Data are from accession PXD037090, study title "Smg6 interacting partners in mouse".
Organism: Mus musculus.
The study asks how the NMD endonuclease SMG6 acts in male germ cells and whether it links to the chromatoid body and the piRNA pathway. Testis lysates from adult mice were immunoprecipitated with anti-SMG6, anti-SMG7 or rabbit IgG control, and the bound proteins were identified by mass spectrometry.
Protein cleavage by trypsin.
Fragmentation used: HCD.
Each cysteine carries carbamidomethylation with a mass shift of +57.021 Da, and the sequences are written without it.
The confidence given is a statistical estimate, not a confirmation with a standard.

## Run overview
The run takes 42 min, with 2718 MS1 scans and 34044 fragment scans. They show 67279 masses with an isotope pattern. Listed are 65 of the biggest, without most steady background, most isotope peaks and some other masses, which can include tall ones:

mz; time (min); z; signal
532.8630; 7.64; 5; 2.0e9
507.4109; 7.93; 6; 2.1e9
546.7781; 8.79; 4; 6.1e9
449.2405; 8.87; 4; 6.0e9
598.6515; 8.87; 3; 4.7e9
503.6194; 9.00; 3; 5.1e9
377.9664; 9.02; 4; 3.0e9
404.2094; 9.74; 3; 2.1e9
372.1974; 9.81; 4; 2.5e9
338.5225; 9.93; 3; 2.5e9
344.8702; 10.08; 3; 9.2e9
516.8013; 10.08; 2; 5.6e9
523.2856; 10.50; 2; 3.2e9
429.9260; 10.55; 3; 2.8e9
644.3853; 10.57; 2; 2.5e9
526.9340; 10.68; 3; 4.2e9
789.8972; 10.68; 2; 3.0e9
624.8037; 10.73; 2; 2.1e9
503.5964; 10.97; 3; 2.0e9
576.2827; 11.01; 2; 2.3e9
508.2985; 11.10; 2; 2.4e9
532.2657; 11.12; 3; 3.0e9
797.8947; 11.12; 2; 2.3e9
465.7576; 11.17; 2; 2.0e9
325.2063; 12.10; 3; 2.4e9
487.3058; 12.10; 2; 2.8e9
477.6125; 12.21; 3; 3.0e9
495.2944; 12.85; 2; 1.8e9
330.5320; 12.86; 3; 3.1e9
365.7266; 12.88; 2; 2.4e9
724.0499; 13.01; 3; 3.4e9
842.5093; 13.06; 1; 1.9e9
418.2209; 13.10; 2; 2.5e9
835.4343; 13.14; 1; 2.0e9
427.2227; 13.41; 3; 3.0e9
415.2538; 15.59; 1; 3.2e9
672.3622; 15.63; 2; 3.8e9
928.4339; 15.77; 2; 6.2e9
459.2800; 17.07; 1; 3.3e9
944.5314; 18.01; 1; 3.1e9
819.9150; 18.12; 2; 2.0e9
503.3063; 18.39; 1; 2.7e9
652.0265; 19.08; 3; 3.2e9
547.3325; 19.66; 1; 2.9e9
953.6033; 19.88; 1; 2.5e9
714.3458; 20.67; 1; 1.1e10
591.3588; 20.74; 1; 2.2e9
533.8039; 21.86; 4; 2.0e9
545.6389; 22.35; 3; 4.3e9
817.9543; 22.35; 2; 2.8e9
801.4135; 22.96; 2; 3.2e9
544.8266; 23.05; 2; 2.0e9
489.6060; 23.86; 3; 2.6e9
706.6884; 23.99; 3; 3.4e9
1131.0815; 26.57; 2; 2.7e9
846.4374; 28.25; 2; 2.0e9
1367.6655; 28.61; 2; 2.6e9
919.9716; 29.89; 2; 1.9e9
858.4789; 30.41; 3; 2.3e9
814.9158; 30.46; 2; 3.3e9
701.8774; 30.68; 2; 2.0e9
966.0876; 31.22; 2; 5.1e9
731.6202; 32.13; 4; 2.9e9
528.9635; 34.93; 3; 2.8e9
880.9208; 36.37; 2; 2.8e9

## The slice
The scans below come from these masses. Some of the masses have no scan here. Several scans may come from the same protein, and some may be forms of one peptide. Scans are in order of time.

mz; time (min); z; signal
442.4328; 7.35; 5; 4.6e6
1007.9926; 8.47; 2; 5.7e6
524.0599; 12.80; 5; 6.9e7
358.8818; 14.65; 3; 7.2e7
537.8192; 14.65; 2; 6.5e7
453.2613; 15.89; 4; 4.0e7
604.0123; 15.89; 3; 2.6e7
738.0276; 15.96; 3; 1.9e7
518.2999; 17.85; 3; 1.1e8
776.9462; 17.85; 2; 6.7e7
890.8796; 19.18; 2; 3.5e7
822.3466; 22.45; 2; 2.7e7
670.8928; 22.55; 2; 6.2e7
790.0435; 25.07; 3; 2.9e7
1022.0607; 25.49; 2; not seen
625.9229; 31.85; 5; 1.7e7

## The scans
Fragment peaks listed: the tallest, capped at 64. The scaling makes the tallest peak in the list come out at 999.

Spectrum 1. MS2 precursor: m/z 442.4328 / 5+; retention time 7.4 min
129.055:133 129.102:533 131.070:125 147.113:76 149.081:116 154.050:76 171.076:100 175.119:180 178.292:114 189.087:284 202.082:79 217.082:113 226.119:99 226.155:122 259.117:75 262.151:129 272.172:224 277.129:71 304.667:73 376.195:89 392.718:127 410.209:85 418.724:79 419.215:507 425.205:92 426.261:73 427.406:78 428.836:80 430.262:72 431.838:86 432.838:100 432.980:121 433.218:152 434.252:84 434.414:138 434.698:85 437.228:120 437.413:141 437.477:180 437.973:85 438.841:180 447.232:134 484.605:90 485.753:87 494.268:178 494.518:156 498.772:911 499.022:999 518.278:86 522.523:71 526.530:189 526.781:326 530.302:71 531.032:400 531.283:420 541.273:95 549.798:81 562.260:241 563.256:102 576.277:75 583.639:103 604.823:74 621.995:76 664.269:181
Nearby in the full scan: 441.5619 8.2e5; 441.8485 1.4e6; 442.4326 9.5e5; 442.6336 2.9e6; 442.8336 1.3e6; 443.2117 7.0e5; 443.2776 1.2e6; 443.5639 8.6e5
Sequence: SEGRPETPKQKGEGRPETPK (confidence 45%); else something unlisted (confidence 55%)
Marked peaks:
m/z 129.102: y1-H2O
m/z 147.113: y1
m/z 189.087: a2
m/z 217.082: b2
m/z 226.155: y2-H2O
m/z 262.151: y7+++
m/z 392.718: y7++
m/z 484.605: y13+++
m/z 485.753: y9++
m/z 518.278: y14+++
m/z 549.798: y10++
m/z 604.823: y11-H2O++

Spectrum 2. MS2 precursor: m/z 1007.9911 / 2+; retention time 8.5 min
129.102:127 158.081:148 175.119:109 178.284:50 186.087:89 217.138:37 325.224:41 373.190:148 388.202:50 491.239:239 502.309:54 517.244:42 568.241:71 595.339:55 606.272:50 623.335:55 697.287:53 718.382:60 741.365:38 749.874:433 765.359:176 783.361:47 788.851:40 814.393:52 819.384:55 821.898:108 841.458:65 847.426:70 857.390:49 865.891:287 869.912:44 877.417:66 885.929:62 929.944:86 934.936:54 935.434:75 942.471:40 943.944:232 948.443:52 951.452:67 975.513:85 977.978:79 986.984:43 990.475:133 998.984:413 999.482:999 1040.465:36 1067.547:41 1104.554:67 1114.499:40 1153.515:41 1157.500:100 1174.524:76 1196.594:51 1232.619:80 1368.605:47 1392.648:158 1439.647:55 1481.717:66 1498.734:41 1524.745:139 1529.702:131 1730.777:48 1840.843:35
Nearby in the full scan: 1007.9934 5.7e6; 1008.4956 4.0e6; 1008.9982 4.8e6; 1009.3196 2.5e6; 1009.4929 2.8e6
Sequence: IMQLHCQEKESEAQRK (confidence 99%)
Marked peaks:
m/z 129.102: y1-H2O
m/z 217.138: a2
m/z 373.190: b3
m/z 502.309: y4
m/z 595.339: a5
m/z 623.335: b5
m/z 718.382: y6
m/z 765.359: y12++
m/z 783.361: b6
m/z 821.898: y13++
m/z 847.426: y7
m/z 877.417: y14-NH3++
m/z 885.929: y14++
m/z 934.936: b15++
m/z 935.434: b15++ isotope
m/z 951.452: y15++
m/z 975.513: y8
m/z 998.984: p-H2O++
m/z 999.482: p-NH3++
m/z 1040.465: b8
m/z 1104.554: y9
m/z 1232.619: y10
m/z 1392.648: y11
m/z 1529.702: y12

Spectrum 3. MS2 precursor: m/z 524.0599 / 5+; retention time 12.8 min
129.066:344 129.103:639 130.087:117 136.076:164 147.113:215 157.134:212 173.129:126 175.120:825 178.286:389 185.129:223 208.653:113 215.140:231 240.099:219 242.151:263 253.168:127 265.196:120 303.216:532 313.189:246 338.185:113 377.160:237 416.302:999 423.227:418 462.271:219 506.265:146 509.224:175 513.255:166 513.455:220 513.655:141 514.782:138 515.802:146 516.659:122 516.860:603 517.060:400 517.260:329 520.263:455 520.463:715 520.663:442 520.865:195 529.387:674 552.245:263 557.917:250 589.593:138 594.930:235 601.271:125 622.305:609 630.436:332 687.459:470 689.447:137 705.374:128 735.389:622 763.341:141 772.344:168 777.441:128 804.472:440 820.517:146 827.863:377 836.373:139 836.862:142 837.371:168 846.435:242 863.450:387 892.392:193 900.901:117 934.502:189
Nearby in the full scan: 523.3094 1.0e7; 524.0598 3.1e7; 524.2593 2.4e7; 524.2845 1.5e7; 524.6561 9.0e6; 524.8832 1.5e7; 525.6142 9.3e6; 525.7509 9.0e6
Sequence: KCLAVYQPEEATNFTLAGCVSTR picked at isotope +1 (confidence 60%); else something unlisted (confidence 40%)
Marked peaks:
m/z 136.076: immonium Y
m/z 175.120: y1
m/z 242.151: int(LAG)
m/z 423.227: b7-H2O++
m/z 462.271: y4
m/z 520.263: p-H2O^5
m/z 520.463: p-NH3^5
m/z 520.663: p-NH3^5 isotope
m/z 520.865: p-NH3^5 2nd isotope
m/z 622.305: y5
m/z 735.389: b6
m/z 846.435: b7-NH3
m/z 863.450: b7

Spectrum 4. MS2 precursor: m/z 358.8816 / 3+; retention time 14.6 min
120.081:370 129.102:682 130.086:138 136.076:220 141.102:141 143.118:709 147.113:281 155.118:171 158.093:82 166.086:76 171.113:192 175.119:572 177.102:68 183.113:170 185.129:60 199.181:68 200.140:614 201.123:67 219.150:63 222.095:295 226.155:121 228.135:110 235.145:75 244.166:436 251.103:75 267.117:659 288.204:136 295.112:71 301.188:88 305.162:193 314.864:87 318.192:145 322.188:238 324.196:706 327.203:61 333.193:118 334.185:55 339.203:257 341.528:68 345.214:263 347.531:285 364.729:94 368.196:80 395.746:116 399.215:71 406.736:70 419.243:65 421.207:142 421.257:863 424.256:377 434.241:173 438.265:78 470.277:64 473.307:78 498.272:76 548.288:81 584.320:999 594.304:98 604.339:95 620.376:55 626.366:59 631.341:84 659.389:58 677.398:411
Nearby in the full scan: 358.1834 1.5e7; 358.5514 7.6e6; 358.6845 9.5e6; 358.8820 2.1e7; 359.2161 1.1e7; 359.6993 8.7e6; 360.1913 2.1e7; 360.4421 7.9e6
Sequence: NIGLGFKTPK (confidence 99%)
Marked peaks:
m/z 120.081: immonium F
m/z 129.102: y1-H2O
m/z 130.086: y1-NH3
m/z 147.113: y1
m/z 200.140: a2
m/z 226.155: y2-H2O
m/z 228.135: b2
m/z 244.166: y2
m/z 327.203: y3-H2O
m/z 333.193: int(GFK)
m/z 339.203: y6++
m/z 345.214: y3
m/z 395.746: y7++
m/z 424.256: y8++
m/z 434.241: int(GFKT)
m/z 473.307: y4
m/z 584.320: b6-H2O
m/z 620.376: y5
m/z 659.389: y6-H2O
m/z 677.398: y6

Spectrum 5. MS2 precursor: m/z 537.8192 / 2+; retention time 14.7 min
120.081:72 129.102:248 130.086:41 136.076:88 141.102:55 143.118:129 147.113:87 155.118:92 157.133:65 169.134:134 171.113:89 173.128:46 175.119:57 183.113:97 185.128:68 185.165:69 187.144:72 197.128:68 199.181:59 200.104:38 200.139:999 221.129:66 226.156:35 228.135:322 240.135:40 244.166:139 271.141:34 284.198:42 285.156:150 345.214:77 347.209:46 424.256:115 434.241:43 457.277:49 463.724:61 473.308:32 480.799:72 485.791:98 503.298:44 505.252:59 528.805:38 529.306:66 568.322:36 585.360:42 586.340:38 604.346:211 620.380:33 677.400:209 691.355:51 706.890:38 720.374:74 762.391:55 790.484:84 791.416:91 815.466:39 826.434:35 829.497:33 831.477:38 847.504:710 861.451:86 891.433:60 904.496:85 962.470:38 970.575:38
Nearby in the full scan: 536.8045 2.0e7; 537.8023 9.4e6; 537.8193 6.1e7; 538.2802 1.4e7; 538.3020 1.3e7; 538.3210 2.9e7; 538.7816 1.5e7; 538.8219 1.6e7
Same neutral mass as scan 4, at another charge and at about the same time. The peaks in common include that scan's b2, y1, y2, y3, y4, y5, y6 and y8++.
Sequence: NIGLGFKTPK (confidence 99%)
Marked peaks:
m/z 120.081: immonium F
m/z 129.102: y1-H2O
m/z 130.086: y1-NH3
m/z 143.118: int(IG-CO)
m/z 147.113: y1
m/z 171.113: int(IG)
m/z 200.139: a2
m/z 226.156: y2-H2O
m/z 228.135: b2
m/z 244.166: y2
m/z 284.198: int(IGL)
m/z 285.156: b3
m/z 345.214: y3
m/z 424.256: y8++
m/z 434.241: int(GFKT)
m/z 473.308: y4
m/z 480.799: y9++
m/z 529.306: p-NH3++
m/z 620.380: y5
m/z 677.400: y6
m/z 790.484: y7
m/z 829.497: y8-H2O
m/z 831.477: b8
m/z 847.504: y8
Likely also present: LAEASVGWSR (2+, m/z 538.28): y1 175.119, b2 185.128, y4 505.252, y6 691.355, y7 762.391, y8 891.433, y9 962.470

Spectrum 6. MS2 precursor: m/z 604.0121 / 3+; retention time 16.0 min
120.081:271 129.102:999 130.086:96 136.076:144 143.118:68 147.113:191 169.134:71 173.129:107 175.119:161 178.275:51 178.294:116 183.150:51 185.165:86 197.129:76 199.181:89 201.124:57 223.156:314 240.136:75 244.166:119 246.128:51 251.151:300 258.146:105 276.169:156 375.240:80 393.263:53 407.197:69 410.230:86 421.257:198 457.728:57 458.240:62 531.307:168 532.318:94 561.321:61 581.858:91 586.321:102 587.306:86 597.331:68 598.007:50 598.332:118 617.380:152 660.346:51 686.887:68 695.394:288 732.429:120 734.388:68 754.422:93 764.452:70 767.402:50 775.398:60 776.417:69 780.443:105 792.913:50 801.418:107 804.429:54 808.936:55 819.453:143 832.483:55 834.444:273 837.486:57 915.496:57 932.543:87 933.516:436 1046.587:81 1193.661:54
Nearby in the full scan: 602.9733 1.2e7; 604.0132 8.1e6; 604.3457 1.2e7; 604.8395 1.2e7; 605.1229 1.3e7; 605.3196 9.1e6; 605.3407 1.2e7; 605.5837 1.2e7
Sequence: HLGLPVFNTVKEAKEK (confidence 90%)
Marked peaks:
m/z 120.081: immonium F
m/z 129.102: y1-H2O
m/z 130.086: y1-NH3
m/z 147.113: y1
m/z 223.156: a2
m/z 251.151: b2
m/z 258.146: y2-H2O
m/z 393.263: a4
m/z 421.257: b4
m/z 458.240: int(PVFN)
m/z 586.321: y5-H2O
m/z 587.306: y5-NH3
m/z 597.331: y10++
m/z 598.007: p-H2O+++
m/z 598.332: p-NH3+++
m/z 617.380: b6
m/z 686.887: y12-NH3++
m/z 695.394: y12++
m/z 732.429: y6
m/z 764.452: b7
m/z 780.443: y14++
m/z 932.543: y8
m/z 1046.587: y9
m/z 1193.661: y10
Likely also present: FKVSQVIMEK (2+, m/z 604.84): b3 375.240, y3 407.197, y7 834.444, y8 933.516

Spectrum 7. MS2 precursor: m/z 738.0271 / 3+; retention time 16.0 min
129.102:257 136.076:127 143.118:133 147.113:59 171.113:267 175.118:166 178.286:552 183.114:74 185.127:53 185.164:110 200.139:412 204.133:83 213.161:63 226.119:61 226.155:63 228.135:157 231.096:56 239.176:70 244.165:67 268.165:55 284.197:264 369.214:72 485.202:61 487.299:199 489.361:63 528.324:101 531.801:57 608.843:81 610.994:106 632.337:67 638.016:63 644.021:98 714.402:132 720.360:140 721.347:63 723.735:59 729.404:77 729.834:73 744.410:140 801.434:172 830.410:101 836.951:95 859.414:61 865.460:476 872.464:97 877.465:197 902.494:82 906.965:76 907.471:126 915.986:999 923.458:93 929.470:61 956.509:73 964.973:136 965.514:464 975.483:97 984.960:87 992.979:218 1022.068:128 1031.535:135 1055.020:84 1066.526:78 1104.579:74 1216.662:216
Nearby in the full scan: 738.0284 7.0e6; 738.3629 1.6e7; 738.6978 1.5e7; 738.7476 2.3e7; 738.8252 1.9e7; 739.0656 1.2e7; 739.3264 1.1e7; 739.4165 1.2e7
Sequence: NLGPNSEHMQNIYWQRPK (confidence 90%)
Marked peaks:
m/z 129.102: y1-H2O
m/z 136.076: immonium Y
m/z 147.113: y1
m/z 200.139: a2
m/z 226.155: y2-H2O
m/z 228.135: b2
m/z 244.165: y2
m/z 528.324: y4
m/z 714.402: y5
m/z 877.465: y6
m/z 984.960: b16++
m/z 992.979: y16++
m/z 1104.579: y8

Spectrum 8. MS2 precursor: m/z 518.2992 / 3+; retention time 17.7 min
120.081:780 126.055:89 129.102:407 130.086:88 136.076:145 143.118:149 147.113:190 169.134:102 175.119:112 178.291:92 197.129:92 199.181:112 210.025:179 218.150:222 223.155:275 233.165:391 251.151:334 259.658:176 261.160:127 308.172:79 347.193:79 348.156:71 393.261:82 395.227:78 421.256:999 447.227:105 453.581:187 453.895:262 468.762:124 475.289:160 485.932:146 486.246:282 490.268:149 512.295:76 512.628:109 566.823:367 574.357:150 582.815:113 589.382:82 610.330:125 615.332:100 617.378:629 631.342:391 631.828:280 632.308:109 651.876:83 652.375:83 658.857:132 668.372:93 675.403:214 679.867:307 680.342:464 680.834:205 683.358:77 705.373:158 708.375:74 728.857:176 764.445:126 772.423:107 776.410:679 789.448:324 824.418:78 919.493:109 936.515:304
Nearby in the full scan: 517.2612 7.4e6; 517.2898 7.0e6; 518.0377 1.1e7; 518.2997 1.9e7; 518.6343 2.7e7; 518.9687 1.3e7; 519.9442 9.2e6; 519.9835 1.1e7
Against scan 6, this peptide measures about 257.14 Da lighter. The peaks in common include that scan's b2, b4, b6, b7 and y1. Moved by the same mass, divided by the ion's charge: that scan's y6 to 475.289 (y4 here), y8 to 675.403 (y6 here), y9 to 789.448 (y7 here), y10 to 936.515 (y8 here), y10++ to 468.762 (y8++ here).
Sequence: HLGLPVFNTVKEAK (confidence 99%)
Marked peaks:
m/z 120.081: immonium F
m/z 129.102: y1-H2O
m/z 130.086: y1-NH3
m/z 147.113: y1
m/z 169.134: int(PV-CO)
m/z 197.129: int(PV)
m/z 218.150: y2
m/z 223.155: a2
m/z 251.151: b2
m/z 259.658: b5++
m/z 308.172: b3
m/z 347.193: y3
m/z 393.261: a4
m/z 395.227: y7++
m/z 421.256: b4
m/z 468.762: y8++
m/z 475.289: y4
m/z 490.268: b9++
m/z 512.295: p-H2O+++
m/z 512.628: p-NH3+++
m/z 566.823: y10++
m/z 574.357: y5
m/z 589.382: a6
m/z 617.378: b6
m/z 651.876: y12++
m/z 652.375: y12++ isotope
m/z 668.372: b12++
m/z 675.403: y6
m/z 764.445: b7
m/z 772.423: y7-NH3
m/z 789.448: y7
m/z 919.493: y8-NH3
m/z 936.515: y8

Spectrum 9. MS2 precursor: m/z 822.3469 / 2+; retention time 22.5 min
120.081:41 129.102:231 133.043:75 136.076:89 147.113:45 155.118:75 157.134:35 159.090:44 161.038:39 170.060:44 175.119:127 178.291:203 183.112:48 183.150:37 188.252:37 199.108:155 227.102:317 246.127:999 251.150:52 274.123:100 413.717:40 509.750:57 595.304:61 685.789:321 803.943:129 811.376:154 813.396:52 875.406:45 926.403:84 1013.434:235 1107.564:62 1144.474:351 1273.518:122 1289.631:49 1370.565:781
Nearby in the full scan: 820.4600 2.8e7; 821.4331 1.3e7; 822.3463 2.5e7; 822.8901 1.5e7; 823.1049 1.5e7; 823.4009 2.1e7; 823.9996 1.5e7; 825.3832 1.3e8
Sequence: CIPEMSDSEFCIR (confidence 99%)
Marked peaks:
m/z 120.081: immonium F
m/z 133.043: a1
m/z 175.119: y1
m/z 199.108: int(PE-CO)
m/z 227.102: int(PE)
m/z 246.127: a2
m/z 274.123: b2
m/z 595.304: y4
m/z 685.789: y11++
m/z 811.376: y6
m/z 926.403: y7
m/z 1013.434: y8
m/z 1144.474: y9
m/z 1273.518: y10
m/z 1370.565: y11

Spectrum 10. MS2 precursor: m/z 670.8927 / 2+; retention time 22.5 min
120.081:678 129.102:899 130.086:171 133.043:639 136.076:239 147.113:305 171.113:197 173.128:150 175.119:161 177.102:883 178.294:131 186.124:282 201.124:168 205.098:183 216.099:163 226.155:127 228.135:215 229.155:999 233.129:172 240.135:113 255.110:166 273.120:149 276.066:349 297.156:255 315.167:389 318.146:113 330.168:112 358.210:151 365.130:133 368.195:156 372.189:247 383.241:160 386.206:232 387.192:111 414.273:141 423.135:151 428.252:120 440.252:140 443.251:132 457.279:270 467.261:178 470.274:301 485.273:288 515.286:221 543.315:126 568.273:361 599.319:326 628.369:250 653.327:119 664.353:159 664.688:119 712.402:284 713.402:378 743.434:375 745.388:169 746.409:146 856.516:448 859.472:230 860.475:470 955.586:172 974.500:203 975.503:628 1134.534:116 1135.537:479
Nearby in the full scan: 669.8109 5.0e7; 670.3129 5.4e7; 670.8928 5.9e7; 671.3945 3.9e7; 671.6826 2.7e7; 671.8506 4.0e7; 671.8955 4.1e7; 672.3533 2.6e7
Sequence: LGGSAVISLEGKPL (confidence 99%)
Marked peaks:
m/z 171.113: b2
m/z 216.099: int(GSA)
m/z 228.135: b3
m/z 229.155: y2
m/z 273.120: int(GGSA)
m/z 297.156: b4-H2O
m/z 315.167: b4
m/z 330.168: int(SLE)
m/z 358.210: a5
m/z 368.195: b5-H2O
m/z 386.206: b5
m/z 414.273: y4
m/z 428.252: int(LEGK)
m/z 443.251: int(ISLE)
m/z 457.279: a6
m/z 467.261: b6-H2O
m/z 485.273: b6
m/z 543.315: y5
m/z 743.434: y7
m/z 856.516: y8
m/z 955.586: y9
Likely also present: GFCDFLESHVK (2+, m/z 669.81): y1 147.113, b2 205.098, b3 365.130, y3 383.241, y4 470.274, y5 599.319, y6 712.402, y7 859.472, y8 974.500, y9 1134.534

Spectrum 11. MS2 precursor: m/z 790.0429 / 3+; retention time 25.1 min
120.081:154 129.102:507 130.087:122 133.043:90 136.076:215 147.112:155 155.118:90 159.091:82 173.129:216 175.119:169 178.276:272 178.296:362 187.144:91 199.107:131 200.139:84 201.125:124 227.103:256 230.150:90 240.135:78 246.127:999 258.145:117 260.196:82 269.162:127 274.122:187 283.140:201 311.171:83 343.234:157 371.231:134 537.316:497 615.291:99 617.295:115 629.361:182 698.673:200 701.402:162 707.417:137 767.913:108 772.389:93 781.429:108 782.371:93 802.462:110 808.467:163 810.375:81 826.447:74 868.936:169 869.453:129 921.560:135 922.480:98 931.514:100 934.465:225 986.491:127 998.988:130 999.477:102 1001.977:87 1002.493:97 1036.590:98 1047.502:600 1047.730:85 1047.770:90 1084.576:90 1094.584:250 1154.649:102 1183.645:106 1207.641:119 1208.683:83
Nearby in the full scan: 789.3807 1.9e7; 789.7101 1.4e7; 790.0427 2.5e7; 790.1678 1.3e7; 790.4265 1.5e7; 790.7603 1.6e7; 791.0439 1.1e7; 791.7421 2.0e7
Sequence: CIPEMSDSEFCIRIPGGGITK picked at isotope +1 (confidence 90%)
Marked peaks:
m/z 120.081: immonium F
m/z 129.102: y1-H2O
m/z 130.087: y1-NH3
m/z 133.043: a1
m/z 147.112: y1
m/z 201.125: y4-NH3++
m/z 230.150: y2-H2O
m/z 246.127: a2
m/z 258.145: y6-NH3++
m/z 274.122: b2
m/z 343.234: y3-H2O
m/z 629.361: y7
m/z 698.673: y19+++
m/z 767.913: y14++
m/z 868.936: y16++
m/z 934.465: y17++
m/z 998.988: y18++
m/z 1047.502: y19++

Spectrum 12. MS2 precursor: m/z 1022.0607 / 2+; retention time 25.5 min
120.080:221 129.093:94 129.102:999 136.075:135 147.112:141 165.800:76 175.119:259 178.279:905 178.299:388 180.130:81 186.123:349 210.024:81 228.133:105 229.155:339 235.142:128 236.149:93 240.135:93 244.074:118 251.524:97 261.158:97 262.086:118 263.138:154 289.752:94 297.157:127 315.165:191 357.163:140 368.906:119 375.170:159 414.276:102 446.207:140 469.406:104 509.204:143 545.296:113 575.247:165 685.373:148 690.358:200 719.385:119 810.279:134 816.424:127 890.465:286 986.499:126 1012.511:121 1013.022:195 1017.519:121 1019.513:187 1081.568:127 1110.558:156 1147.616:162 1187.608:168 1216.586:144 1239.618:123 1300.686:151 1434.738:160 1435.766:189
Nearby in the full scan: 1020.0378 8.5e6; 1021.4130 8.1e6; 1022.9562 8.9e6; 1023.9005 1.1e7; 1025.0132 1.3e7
Compared with scan 10, the neutral mass is about 702.34 Da heavier. Shared peaks include that scan's y2 and y4. Moved by the same mass: scan 10's b4 to 1017.519 (b10 here), b6 to 1187.608 (b12 here).
Sequence: CTLAEKLGGSAVISLEGKPL (confidence 99%)
Marked peaks:
m/z 228.133: int(LGG)
m/z 229.155: y2
m/z 244.074: b2-H2O
m/z 262.086: b2
m/z 297.157: int(EGK-H2O)
m/z 315.165: int(EGK)
m/z 357.163: b3-H2O
m/z 375.170: b3
m/z 414.276: y4
m/z 446.207: b4
m/z 575.247: b5
m/z 685.373: b14-H2O++
m/z 816.424: b7
m/z 1017.519: b10
m/z 1187.608: b12
m/z 1300.686: b13

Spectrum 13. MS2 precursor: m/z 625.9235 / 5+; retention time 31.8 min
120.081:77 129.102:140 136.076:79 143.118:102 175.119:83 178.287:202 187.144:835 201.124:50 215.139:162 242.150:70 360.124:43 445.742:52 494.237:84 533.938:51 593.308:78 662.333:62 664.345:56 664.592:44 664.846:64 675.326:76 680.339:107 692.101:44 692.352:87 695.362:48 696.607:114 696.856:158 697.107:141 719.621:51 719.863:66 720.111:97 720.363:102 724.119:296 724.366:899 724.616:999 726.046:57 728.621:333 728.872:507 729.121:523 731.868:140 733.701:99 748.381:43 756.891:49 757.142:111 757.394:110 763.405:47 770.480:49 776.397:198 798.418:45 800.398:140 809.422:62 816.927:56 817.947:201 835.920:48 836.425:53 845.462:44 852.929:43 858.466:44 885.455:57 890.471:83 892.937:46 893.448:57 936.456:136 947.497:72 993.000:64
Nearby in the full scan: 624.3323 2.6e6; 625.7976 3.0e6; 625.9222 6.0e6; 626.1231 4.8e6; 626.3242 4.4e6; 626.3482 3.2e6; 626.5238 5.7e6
Sequence: TLQEDLVKDVLSNAHIQNELEREFER (confidence 99%)
Marked peaks:
m/z 120.081: immonium F
m/z 175.119: y1
m/z 187.144: a2
m/z 215.139: b2
m/z 533.938: y12+++
m/z 662.333: y16+++
m/z 675.326: y10++
m/z 695.362: y17+++
m/z 731.868: y11++
m/z 733.701: y18+++
m/z 776.397: y19+++
m/z 800.398: y12++
m/z 809.422: y20+++
m/z 835.920: y13++
m/z 836.425: y13++ isotope
m/z 885.455: y22+++
m/z 892.937: y14++
m/z 936.456: y15++
m/z 993.000: y16++

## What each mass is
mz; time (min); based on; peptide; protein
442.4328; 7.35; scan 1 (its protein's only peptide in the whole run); SEGRPETPKQKGEGRPETPK (only a guess); Nipbl, if the peptide is right (rests on one peptide)
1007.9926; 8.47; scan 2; IMQLHCQEKESEAQRK; Syce1
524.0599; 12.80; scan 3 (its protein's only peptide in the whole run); KCLAVYQPEEATNFTLAGCVSTR picked at isotope +1 (uncertain); Ccn4, if the peptide is right (rests on one peptide)
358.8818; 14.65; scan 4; NIGLGFKTPK; Rps11
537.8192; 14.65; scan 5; NIGLGFKTPK; Rps11
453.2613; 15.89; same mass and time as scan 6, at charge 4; HLGLPVFNTVKEAKEK; Suclg1
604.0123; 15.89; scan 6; HLGLPVFNTVKEAKEK; Suclg1
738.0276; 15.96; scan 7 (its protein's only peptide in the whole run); NLGPNSEHMQNIYWQRPK; Capn11 (rests on one peptide)
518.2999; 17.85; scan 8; HLGLPVFNTVKEAK; Suclg1
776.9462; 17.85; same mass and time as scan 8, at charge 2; HLGLPVFNTVKEAK; Suclg1
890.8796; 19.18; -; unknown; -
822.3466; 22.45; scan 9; CIPEMSDSEFCIR; Psmg2
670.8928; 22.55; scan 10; LGGSAVISLEGKPL; Cfl1
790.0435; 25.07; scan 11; CIPEMSDSEFCIRIPGGGITK picked at isotope +1; Psmg2
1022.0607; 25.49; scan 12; CTLAEKLGGSAVISLEGKPL; Cfl1
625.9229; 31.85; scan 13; TLQEDLVKDVLSNAHIQNELEREFER; Polr2a

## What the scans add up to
- Scans 6 and 8: 2 peptides of Succinate--CoA ligase [ADP/GDP-forming] subunit alpha, mitochondrial (Suclg1, Q9WUM5). These scans cover residues 95-110 of its 346 residues.
- Scans 9 and 11: 2 peptides of Proteasome assembly chaperone 2 (Psmg2, Q9EST4). These scans cover residues 168-188 of its 264 residues.
- Scans 10 and 12: 2 peptides of Cofilin-1 (Cfl1, P18760). These scans cover residues 147-166 of its 166 residues.